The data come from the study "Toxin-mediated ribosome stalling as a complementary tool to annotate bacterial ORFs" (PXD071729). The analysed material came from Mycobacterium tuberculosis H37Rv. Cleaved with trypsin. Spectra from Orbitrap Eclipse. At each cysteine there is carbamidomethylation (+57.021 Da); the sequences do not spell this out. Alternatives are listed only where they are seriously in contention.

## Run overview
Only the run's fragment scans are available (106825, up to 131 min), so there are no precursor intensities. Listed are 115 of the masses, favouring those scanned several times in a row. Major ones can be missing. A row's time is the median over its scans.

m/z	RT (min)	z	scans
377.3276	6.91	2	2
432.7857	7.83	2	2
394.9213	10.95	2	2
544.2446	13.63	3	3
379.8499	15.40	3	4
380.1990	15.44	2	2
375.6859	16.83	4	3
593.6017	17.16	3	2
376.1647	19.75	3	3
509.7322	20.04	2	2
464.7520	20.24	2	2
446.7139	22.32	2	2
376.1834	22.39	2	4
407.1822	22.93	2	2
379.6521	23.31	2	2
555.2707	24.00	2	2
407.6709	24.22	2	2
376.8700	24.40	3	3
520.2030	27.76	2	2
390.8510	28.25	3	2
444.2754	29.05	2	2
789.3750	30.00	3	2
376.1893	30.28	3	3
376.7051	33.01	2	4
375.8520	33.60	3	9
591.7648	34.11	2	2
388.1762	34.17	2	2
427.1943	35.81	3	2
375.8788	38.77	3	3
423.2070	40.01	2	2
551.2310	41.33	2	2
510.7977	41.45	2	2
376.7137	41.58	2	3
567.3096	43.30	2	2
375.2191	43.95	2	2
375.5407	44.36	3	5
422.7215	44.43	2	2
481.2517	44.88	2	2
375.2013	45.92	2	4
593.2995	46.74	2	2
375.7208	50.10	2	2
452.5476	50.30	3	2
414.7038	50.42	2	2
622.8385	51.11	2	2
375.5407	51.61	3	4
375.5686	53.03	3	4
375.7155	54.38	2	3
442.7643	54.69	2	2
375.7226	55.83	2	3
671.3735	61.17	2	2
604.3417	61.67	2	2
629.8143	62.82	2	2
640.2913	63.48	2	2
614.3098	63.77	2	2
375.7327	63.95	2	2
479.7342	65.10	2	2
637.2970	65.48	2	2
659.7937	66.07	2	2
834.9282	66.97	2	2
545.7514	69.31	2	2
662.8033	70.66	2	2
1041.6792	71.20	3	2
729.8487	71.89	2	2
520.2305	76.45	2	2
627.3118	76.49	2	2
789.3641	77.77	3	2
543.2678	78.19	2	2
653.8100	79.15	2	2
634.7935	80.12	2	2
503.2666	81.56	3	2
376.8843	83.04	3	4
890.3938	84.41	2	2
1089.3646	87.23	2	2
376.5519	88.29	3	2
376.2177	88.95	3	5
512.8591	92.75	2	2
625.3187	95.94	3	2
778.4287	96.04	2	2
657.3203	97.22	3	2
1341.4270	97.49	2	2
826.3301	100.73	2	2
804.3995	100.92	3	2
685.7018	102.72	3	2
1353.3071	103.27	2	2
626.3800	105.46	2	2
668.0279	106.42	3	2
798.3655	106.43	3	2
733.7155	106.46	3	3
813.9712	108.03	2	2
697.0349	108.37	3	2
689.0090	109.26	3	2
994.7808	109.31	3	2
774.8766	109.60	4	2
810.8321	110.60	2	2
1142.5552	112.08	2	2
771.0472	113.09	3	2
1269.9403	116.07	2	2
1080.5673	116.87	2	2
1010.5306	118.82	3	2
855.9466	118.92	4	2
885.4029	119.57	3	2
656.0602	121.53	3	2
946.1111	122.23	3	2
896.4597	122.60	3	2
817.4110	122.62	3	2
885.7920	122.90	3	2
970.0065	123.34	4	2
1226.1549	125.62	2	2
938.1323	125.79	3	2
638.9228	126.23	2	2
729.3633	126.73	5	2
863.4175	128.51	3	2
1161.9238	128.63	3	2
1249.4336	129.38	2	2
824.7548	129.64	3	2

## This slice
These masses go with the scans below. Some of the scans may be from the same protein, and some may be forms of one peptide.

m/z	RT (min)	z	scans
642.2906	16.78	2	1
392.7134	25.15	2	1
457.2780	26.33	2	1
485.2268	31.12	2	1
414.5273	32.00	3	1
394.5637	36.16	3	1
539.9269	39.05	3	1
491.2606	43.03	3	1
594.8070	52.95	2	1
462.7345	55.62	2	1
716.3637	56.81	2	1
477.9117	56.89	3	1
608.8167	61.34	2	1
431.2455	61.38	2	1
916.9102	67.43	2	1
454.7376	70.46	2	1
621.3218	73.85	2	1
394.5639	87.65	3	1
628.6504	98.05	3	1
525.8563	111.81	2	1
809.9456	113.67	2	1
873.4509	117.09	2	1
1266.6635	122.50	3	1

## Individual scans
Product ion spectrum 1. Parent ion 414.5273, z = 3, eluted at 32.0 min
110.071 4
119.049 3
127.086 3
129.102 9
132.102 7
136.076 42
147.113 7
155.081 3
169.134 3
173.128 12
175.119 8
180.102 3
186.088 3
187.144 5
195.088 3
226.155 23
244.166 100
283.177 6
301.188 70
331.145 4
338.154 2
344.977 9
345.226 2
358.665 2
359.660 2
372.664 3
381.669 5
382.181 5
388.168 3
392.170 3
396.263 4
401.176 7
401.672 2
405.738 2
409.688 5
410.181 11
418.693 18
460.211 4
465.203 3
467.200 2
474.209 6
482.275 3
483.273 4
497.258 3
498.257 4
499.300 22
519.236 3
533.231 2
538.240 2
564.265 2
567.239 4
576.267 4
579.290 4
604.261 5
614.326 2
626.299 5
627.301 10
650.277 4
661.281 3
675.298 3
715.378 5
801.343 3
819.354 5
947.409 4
Putative peptide: SGQHGHGTGQYL, confident
Assignments:
110.071  imm(H)
132.102  y1
136.076  imm(Y)
331.145  b7(2+)
372.664  b8-18(2+)
381.669  b8(2+)
392.170  b4-18
401.176  b9-18(2+)
401.672  b9-17(2+)
410.181  b4
465.203  b10-18(2+)
467.200  b5
474.209  b10(2+)
564.265  y5-17
576.267  a6
604.261  b6
661.281  b7
801.343  b9-18
819.354  b9
947.409  b10

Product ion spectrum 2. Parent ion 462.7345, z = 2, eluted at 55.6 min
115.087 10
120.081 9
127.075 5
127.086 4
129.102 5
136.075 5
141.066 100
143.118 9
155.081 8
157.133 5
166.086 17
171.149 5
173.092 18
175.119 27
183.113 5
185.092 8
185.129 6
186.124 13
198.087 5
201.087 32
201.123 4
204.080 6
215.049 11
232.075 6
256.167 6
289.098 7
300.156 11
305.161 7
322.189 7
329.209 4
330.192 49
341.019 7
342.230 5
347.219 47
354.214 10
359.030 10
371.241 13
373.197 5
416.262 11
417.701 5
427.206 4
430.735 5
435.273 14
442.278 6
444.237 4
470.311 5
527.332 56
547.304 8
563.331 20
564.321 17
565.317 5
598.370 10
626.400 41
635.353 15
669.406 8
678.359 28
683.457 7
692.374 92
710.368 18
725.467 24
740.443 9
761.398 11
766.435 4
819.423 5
Putative peptide: VM(ox)DFGIAR, fairly confident
Assignments:
120.081  imm(F)
175.119  y1
183.113  b2-64
416.262  y4
430.735  parent-64(2+)
563.331  y5
678.359  y6
761.398  y7-64
Further peaks fit a co-eluting peptide: AEVVGVPVR, 2+, precursor 463.28. Ions: b2 201.087, b3 300.156, y3 371.241, y4 470.311, y5 527.332, y6 626.400, y7 725.467

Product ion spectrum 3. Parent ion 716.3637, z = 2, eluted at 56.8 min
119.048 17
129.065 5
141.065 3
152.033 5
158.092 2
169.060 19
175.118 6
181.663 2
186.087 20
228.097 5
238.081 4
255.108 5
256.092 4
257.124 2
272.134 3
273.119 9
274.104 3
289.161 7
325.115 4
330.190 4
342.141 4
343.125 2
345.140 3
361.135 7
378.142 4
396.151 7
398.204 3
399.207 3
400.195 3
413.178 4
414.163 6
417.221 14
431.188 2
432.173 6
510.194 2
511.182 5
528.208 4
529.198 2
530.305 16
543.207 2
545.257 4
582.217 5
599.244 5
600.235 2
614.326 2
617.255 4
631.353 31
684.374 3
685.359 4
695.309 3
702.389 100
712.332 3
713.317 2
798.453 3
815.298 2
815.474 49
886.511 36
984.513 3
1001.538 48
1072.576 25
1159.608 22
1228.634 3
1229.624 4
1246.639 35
Putative peptide: GQSSADAIATLQNR, confident
Assignments:
158.092  a2
169.060  b2-17
175.118  y1
186.087  b2
255.108  b3-18
256.092  b3-17
272.134  y2-17
273.119  b3
274.104  internal-SAD
289.161  y2
342.141  b4-18
343.125  b4-17
345.140  internal-SADA
361.135  internal-SSAD
399.207  y3-18
400.195  y3-17
413.178  b5-18
414.163  b5-17
417.221  y3
431.188  b5
528.208  b6-18
530.305  y4
599.244  b7-18
614.326  y5-17
617.255  b7
631.353  y5
684.374  y6-18
685.359  y6-17
702.389  y6
712.332  b8-18
713.317  b8-17
798.453  y7-17
815.474  y7
886.511  y8
984.513  y9-17
1001.538  y9
1072.576  y10
1159.608  y11
1228.634  y12-18
1246.639  y12

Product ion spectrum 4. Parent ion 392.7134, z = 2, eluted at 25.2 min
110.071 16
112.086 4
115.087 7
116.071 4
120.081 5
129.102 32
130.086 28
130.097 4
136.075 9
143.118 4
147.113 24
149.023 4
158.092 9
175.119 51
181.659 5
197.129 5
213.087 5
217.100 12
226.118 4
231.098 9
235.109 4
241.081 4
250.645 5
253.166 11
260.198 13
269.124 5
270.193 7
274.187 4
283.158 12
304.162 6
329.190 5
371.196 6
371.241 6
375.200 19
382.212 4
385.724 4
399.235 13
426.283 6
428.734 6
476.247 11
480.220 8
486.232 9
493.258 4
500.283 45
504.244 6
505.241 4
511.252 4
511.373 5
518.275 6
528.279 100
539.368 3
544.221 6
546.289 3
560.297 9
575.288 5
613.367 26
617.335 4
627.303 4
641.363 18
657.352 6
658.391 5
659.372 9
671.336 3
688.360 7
Putative peptide: none found

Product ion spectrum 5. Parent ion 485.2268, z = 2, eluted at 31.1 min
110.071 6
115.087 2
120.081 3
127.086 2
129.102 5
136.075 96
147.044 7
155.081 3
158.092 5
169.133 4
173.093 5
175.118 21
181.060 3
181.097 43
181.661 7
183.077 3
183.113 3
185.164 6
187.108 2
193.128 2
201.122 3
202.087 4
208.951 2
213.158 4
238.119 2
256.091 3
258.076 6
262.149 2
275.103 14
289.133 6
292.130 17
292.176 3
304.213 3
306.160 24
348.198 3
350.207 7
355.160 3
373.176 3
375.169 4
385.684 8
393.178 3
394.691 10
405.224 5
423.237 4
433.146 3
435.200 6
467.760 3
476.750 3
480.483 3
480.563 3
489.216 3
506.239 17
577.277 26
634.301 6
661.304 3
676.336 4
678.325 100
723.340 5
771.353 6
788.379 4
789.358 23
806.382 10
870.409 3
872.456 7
Putative peptide: YQTAAEMR, confident
Assignments:
136.075  imm(Y)
155.081  internal-TA-18
158.092  y1-17
173.093  internal-TA
175.118  y1
275.103  b2-17
289.133  y2-17
292.130  b2
306.160  y2
375.169  b3-18
393.178  b3
394.691  y7-18(2+)
435.200  y3
489.216  y4-17
506.239  y4
577.277  y5
661.304  y6-17
678.325  y6
788.379  y7-18
789.358  y7-17
806.382  y7

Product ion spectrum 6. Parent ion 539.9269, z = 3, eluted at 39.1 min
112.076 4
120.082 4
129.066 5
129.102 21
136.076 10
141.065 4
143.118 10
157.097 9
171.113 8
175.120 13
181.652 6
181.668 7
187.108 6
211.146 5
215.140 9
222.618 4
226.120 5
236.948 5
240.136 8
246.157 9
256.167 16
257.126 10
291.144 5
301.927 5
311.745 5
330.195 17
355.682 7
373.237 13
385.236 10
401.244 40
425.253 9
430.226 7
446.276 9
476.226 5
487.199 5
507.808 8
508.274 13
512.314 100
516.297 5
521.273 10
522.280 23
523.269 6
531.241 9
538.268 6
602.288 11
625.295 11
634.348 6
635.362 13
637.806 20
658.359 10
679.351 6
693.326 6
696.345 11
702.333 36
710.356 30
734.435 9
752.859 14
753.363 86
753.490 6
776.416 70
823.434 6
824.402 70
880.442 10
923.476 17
Putative peptide: LTEAGCGRDPDSAIR, fairly confident
Assignments:
175.120  y1
215.140  b2
446.276  y4
602.288  y11(2+)
637.806  y12(2+)
658.359  y6
693.326  y13-18(2+)
702.333  y13(2+)
752.859  y14(2+)

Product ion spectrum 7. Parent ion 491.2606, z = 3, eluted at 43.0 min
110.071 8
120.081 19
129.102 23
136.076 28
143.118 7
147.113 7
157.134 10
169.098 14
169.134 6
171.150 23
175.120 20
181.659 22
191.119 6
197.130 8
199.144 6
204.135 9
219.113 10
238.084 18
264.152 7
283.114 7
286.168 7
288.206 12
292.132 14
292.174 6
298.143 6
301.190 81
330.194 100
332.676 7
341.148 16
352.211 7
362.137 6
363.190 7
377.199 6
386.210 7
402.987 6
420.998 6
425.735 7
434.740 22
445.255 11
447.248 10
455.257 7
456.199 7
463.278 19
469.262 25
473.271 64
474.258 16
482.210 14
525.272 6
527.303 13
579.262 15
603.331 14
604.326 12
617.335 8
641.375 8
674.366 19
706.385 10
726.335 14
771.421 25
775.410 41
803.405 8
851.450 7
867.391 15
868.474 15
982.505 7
Putative peptide: VVYQNPPAGTGVNR, confident
Assignments:
136.076  imm(Y)
171.150  a2
175.120  y1
199.144  b2
377.199  y8-18(2+)
386.210  y8(2+)
425.735  y9-18(2+)
434.740  y9(2+)
445.255  y4
603.331  y6
604.326  b5
674.366  y7
771.421  y8
851.450  b8-18
868.474  y9
982.505  y10

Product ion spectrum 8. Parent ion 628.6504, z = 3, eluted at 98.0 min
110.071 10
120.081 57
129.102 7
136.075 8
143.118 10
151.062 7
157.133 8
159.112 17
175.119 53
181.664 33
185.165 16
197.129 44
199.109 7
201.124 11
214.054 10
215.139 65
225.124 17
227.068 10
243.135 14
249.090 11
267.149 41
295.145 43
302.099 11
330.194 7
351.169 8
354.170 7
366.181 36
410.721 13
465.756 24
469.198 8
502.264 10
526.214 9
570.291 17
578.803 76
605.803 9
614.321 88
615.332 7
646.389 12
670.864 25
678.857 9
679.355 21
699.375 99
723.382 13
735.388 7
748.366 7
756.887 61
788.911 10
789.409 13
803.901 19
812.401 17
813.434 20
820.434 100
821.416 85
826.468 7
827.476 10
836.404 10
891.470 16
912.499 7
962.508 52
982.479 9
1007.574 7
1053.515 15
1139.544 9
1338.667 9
Putative peptide: ELEDGLAPELREELDR, confident
Assignments:
175.119  y1
215.139  a2
225.124  b2-18
243.135  b2
302.099  internal-EDG
354.170  b3-18
465.756  y7(2+)
469.198  b4-18
526.214  b5-18
570.291  y9-17(2+)
578.803  y9(2+)
605.803  y10-17(2+)
614.321  y10(2+)
670.864  y11(2+)
699.375  y12(2+)
756.887  y13(2+)
812.401  y14-18(2+)
821.416  y14(2+)
912.499  y7-18

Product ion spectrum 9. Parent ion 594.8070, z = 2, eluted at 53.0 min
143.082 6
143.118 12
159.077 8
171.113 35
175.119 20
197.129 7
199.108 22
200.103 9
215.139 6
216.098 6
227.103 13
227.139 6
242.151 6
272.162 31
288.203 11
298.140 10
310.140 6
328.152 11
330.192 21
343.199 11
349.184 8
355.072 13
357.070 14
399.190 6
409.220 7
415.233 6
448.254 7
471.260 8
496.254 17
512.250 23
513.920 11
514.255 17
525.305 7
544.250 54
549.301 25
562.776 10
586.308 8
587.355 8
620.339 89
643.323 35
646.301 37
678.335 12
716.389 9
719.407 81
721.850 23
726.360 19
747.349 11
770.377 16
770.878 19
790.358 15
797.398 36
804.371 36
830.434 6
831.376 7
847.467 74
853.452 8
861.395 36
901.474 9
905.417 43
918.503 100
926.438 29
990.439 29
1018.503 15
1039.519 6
Putative peptide: VALTGTPMENR, confident
Assignments:
143.118  a2
171.113  b2
175.119  y1
525.305  b6-18
646.301  y5
747.349  y6
804.371  y7
905.417  y8
1018.503  y9
Further peaks fit a co-eluting peptide: TPEAM(ox)FSYAR, 2+, precursor 594.77. Ions: b2 199.108, b3 328.152, b4 399.190, y3 409.220, y4 496.254, y5 643.323, y6 790.358, y7 861.395, y8 990.439

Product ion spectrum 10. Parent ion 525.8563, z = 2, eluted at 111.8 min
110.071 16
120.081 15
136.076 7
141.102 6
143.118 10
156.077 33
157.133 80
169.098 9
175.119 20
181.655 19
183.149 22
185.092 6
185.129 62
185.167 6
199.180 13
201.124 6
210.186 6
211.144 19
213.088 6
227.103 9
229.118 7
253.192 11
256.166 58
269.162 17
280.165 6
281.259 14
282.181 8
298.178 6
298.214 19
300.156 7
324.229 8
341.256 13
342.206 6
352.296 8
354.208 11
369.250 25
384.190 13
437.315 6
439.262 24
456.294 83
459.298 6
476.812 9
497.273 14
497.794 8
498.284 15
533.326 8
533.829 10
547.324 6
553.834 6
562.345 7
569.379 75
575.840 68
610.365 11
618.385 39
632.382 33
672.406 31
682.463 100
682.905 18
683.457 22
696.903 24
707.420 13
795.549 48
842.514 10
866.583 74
Putative peptide: ALALLLPALR, confident
Assignments:
141.102  internal-PA-28
157.133  a2
169.098  internal-PA
175.119  y1
183.149  internal-LP-28
185.129  b2
211.144  internal-LP
256.166  b3
282.181  internal-LPA
298.214  internal-LAL
324.229  internal-LLP
341.256  a4
369.250  b4
437.315  internal-LLLP
456.294  y4
569.379  y5
682.463  y6
795.549  y7
866.583  y8

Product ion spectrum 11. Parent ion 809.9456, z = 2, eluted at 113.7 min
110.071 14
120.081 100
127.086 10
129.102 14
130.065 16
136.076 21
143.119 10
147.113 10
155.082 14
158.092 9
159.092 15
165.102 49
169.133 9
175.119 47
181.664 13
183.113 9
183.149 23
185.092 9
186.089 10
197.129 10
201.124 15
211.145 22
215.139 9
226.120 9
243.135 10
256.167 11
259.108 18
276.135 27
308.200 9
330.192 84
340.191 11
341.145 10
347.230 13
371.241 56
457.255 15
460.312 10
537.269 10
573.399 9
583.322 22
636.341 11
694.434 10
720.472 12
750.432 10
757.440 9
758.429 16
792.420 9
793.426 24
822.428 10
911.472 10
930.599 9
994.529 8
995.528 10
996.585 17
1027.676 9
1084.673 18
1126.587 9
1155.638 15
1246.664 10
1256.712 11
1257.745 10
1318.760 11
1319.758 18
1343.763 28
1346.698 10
Putative peptide: FQSGDGPPIFLLSLK, confident
Assignments:
120.081  imm(F)
129.102  y1-18
147.113  y1
259.108  b2-17
276.135  b2
308.200  internal-PPI
347.230  y3
460.312  y4
573.399  y5
720.472  y6
930.599  y8
1084.673  y10
1256.712  y12
1343.763  y13

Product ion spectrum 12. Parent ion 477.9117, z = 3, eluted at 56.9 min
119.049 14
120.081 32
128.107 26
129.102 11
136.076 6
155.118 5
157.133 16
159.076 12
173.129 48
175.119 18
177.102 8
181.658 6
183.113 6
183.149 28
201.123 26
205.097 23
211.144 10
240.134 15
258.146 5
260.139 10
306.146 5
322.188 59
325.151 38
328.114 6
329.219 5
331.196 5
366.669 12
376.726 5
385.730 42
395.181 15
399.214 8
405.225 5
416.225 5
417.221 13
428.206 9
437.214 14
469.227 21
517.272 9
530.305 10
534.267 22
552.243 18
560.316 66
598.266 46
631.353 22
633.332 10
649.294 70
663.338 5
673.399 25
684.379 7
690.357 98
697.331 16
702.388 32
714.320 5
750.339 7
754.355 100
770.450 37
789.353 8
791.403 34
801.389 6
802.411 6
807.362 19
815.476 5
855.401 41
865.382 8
Same neutral mass as scan 3, at another charge and at about the same time. Recurring here: scan 3's y1, y3, y4, y5, y6 and y7.
Putative peptide: GQSSADAIATLQNR, fairly confident
Assignments:
175.119  y1
417.221  y3
530.305  y4
631.353  y5
684.379  y6-18
702.388  y6
815.476  y7
Further peaks fit a co-eluting peptide: FGTPDDFR, 2+, precursor 477.72. Ions: b2 205.097, b3 306.146, y2 322.188, y3 437.214, y4 552.243, y5 649.294, y6 750.339, y7 807.362

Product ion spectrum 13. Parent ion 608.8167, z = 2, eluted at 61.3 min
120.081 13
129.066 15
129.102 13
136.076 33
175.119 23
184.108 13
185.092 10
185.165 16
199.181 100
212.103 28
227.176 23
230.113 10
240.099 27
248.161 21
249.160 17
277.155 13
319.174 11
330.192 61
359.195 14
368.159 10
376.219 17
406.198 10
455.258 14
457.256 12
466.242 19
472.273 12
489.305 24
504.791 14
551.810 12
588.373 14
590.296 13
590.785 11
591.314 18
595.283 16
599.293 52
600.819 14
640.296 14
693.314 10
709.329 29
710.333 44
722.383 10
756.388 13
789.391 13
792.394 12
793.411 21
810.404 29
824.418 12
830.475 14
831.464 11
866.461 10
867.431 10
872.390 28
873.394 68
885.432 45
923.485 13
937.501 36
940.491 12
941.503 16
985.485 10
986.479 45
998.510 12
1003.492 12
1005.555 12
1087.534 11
Putative peptide: unassigned
Several fragments fit a peptide of similar m/z: QTIYNEFGSR, 2+, precursor 607.79. Ions: y1 175.119, b2 230.113, y3 319.174, y4 466.242, y5 595.283, y6 709.329, y7 872.390

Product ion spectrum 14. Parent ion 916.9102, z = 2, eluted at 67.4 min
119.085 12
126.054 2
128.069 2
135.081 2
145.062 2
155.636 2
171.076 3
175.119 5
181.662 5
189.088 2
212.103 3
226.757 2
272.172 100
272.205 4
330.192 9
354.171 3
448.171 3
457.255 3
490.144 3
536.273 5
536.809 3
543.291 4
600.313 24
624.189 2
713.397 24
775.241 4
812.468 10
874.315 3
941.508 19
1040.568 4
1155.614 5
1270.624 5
Putative peptide: STGSDDDDVEVIGGVDPR, confident
Assignments:
145.062  internal-GS
171.076  b2-18
175.119  y1
189.088  b2
272.172  y2
448.171  b5
543.291  y5
600.313  y6
713.397  y7
775.241  b8-18
812.468  y8
874.315  b9-18
941.508  y9
1040.568  y10
1155.614  y11
1270.624  y12

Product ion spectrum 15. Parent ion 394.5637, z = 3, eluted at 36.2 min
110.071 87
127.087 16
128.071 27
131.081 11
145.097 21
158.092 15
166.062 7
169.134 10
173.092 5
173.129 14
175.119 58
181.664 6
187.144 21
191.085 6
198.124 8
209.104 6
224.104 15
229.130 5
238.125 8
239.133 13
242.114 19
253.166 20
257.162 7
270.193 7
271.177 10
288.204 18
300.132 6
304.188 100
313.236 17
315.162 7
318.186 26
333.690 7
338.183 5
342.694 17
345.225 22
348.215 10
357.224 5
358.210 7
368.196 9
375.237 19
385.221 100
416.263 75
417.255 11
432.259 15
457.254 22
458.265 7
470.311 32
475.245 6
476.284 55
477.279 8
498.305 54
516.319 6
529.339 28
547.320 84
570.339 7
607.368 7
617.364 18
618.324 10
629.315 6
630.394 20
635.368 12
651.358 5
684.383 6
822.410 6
Putative peptide: LRDIHATSIR, confident
Assignments:
110.071  imm(H)
127.087  b2-17(2+)
145.097  internal-AT-28
158.092  y1-17
173.092  internal-AT
175.119  y1
209.104  internal-HA
253.166  b2-17
270.193  b2
271.177  y2-17
288.204  y2
318.186  b5(2+)
333.690  y6-18(2+)
342.694  y6(2+)
357.224  a3
358.210  y3-17
368.196  b3-17
375.237  y3
385.221  b3
470.311  a4
476.284  y4
498.305  b4
547.320  y5
607.368  a5
635.368  b5
684.383  y6

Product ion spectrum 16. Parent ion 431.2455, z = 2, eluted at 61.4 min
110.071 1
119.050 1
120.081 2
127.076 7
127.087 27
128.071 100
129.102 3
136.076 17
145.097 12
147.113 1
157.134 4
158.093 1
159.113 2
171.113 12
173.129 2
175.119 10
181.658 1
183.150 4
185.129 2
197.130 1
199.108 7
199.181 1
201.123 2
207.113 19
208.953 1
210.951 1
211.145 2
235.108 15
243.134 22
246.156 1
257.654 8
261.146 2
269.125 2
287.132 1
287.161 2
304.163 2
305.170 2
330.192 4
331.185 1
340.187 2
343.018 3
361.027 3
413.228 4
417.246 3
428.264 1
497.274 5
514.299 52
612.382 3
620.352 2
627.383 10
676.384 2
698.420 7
Putative peptide: YAIPIER, confident
Assignments:
136.076  imm(Y)
158.093  y1-17
175.119  y1
207.113  a2
235.108  b2
257.654  y4(2+)
304.163  y2
340.187  internal-PIE
417.246  y3
497.274  y4-17
514.299  y4
627.383  y5
698.420  y6

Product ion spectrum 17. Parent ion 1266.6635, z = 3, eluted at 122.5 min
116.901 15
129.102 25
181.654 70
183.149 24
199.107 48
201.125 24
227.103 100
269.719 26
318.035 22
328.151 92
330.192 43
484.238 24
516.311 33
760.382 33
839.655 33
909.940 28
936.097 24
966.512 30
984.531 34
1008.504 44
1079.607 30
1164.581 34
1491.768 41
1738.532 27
Putative peptide: VLDGAGLSGLTLLSLGDVSPLPETPETGVTFEDNALAK with an M+1 precursor, tentative
Assignments:
129.102  y1-18
201.125  y2-17
328.151  internal-PET
484.238  internal-PETGV
516.311  y5
760.382  y7
909.940  y17(2+)
966.512  b11-18
984.531  b11
1008.504  y9
1079.607  b12-18
1164.581  y11

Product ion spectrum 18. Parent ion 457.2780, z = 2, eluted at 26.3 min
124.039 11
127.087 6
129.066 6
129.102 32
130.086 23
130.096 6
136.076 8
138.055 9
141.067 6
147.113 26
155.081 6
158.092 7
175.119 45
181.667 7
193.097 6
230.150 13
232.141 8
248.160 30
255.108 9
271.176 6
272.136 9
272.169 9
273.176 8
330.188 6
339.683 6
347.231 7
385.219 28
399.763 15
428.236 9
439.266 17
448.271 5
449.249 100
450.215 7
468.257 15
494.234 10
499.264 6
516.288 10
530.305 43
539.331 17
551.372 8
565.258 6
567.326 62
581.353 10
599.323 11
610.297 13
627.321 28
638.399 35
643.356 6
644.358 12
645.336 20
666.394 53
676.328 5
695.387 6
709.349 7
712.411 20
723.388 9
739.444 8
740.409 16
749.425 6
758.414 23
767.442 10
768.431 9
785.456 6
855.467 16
Putative peptide: DRPVVVTK, confident
Assignments:
129.102  y1-18
130.086  y1-17
147.113  y1
230.150  y2-18
248.160  y2
255.108  b2-17
272.136  b2
347.231  y3
399.763  y7(2+)
448.271  parent-18(2+)
468.257  b4
539.331  a5
567.326  b5
638.399  a6
666.394  b6
739.444  a7
749.425  b7-18
767.442  b7
Further peaks fit a co-eluting peptide: RIDNQLR, 2+, precursor 457.76. Ions: y1 175.119, b3 385.219, b4 499.264, y4 530.305, b5 627.321, y5 645.336, b6 740.409, y6 758.414

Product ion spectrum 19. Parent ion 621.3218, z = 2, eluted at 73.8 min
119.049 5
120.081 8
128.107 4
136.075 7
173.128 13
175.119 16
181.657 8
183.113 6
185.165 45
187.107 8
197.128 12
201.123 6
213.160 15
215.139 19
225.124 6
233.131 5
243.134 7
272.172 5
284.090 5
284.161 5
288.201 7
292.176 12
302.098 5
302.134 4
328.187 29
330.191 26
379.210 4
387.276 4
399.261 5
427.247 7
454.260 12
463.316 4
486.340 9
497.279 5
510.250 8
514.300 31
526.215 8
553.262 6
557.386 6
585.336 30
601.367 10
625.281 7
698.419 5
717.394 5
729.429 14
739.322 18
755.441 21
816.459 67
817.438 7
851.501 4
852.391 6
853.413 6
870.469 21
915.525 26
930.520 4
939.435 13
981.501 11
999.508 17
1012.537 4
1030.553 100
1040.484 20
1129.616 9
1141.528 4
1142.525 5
Putative peptide: ELEDGLAPELR, confident
Assignments:
175.119  y1
215.139  a2
225.124  b2-18
243.134  b2
284.090  internal-EDG-18
288.201  y2
302.098  internal-EDG
514.300  y4
526.215  b5-18
585.336  y5
698.419  y6
755.441  y7
870.469  y8
981.501  y9-18
999.508  y9
Further peaks fit a co-eluting peptide: LVDVSQDVIVR, 2+, precursor 621.86. Ions: b2 213.160, b3 328.187, y4 486.340, y5 601.367, y6 729.429, y7 816.459, y8 915.525, y9 1030.553, y10 1129.616

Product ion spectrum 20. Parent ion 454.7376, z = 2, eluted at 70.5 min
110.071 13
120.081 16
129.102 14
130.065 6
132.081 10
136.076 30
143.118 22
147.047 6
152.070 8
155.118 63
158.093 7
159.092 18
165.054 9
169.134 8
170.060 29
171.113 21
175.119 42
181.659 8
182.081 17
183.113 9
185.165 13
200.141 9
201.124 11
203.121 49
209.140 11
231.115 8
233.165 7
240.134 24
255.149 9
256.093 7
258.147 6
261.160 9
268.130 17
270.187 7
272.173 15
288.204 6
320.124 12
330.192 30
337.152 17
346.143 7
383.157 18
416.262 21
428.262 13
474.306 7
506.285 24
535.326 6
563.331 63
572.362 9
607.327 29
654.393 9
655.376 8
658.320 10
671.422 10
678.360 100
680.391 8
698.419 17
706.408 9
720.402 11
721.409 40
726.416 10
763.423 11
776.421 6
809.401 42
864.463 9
Compared with scan 2, this peptide measures about 15.99 Da lighter. The peaks in common include that scan's y1, y4, y5 and y6.
Putative peptide: VMDFGIAR, confident
Assignments:
120.081  imm(F)
158.093  y1-17
175.119  y1
203.121  a2
231.115  b2
320.124  internal-DFG
346.143  b3
416.262  y4
563.331  y5
678.360  y6
809.401  y7

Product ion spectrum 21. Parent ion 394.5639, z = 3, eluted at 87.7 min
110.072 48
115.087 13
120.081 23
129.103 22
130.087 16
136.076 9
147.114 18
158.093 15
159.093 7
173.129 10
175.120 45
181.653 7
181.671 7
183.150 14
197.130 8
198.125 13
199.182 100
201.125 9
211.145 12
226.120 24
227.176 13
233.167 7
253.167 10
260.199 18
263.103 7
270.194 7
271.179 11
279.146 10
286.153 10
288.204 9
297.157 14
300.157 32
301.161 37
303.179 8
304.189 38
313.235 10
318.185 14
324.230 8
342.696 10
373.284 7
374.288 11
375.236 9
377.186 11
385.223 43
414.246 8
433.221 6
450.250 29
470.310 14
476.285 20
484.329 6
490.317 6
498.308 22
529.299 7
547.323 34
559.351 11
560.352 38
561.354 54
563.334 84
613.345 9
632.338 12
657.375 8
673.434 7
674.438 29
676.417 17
Same precursor as scan 15, but 51 min later. The peaks in common include scan 15's b4, b5(2+), y1, y2, y3, y4, y5 and y6(2+).
Putative peptide: LRDIHATSIR, confident
Assignments:
110.072  imm(H)
158.093  y1-17
175.120  y1
253.167  b2-17
270.194  b2
271.179  y2-17
288.204  y2
318.185  b5(2+)
342.696  y6(2+)
375.236  y3
385.223  b3
470.310  a4
476.285  y4
498.308  b4
547.323  y5

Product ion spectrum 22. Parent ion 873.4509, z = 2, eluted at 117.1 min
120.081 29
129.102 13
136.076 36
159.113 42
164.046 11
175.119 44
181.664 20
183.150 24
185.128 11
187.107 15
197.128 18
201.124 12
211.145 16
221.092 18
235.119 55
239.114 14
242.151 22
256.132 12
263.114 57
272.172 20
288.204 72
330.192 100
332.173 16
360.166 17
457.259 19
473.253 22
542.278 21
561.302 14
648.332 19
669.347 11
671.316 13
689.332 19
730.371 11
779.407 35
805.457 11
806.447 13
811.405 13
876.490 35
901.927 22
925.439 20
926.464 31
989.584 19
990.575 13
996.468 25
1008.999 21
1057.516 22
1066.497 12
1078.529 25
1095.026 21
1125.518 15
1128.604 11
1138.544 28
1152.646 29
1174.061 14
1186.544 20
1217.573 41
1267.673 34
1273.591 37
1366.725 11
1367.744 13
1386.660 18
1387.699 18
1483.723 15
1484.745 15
Putative peptide: YGASVDYLAELAVFAR with an M+1 precursor, confident
Assignments:
120.081  imm(F)
136.076  imm(Y)
175.119  y1
221.092  b2
805.457  y7
876.490  y8
989.584  y9
1152.646  y10
1267.673  y11
1366.725  y12

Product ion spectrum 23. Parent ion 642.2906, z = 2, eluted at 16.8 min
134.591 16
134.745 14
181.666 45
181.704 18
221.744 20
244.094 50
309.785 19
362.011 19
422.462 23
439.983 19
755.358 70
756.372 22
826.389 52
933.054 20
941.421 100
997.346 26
Putative peptide: GADVDAGGSQHNR, fairly confident
Assignments:
244.094  b3
755.358  y7
826.389  y8
941.421  y9

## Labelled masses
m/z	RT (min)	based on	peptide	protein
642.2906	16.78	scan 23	GADVDAGGSQHNR	pknB
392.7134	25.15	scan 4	unknown	-
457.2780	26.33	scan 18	DRPVVVTK	AbiEi antitoxin C-terminal domain-containing protein (Q7D6H9)
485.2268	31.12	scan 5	YQTAAEMR	pknB
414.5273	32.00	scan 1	SGQHGHGTGQYL	bpa
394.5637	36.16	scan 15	LRDIHATSIR	bpa
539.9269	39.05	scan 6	LTEAGCGRDPDSAIR	AbiEi antitoxin C-terminal domain-containing protein (Q7D6H9)
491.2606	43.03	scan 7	VVYQNPPAGTGVNR	pknB
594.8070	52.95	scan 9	VALTGTPMENR	helZ
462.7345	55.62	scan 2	VM(ox)DFGIAR	pknB
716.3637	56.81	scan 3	GQSSADAIATLQNR	pknB
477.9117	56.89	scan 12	GQSSADAIATLQNR	pknB
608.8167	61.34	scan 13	unknown	-
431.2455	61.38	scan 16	YAIPIER	helZ
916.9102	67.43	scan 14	STGSDDDDVEVIGGVDPR	bpa
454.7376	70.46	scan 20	VMDFGIAR	pknB
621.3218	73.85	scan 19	ELEDGLAPELR	bpa
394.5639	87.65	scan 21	LRDIHATSIR	bpa
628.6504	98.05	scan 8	ELEDGLAPELREELDR	bpa
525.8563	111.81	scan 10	ALALLLPALR	Rv1341
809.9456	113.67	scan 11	FQSGDGPPIFLLSLK	helZ
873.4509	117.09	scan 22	YGASVDYLAELAVFAR with an M+1 precursor	helZ
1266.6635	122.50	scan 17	VLDGAGLSGLTLLSLGDVSPLPETPETGVTFEDNALAK with an M+1 precursor (uncertain)	Rv1341, if the peptide is right

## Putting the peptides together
- Scans 1, 8, 14, 15, 19 and 21: 5 peptides of Bacterial proteasome activator (bpa, P9WKX3). These scans cover residues 6-23, 74-99 and 163-174 of its 174 residues.
- Scans 2, 3, 5, 7, 12, 20 and 23: 5 peptides of Serine/threonine-protein kinase PknB (pknB, P9WI81). These scans cover residues 154-161, 263-270, 367-380 and 590-616 of its 626 residues.
- Scans 6 and 18: 2 peptides of AbiEi antitoxin C-terminal domain-containing protein (MT2894, Q7D6H9). These scans cover residues 45-52 and 59-73 of its 315 residues.
- Scans 9, 11, 16 and 22: 4 peptides of Probable helicase HelZ (helZ, I6YCF3). These scans cover residues 118-133, 687-697, 723-729 and 899-913 of its 1013 residues.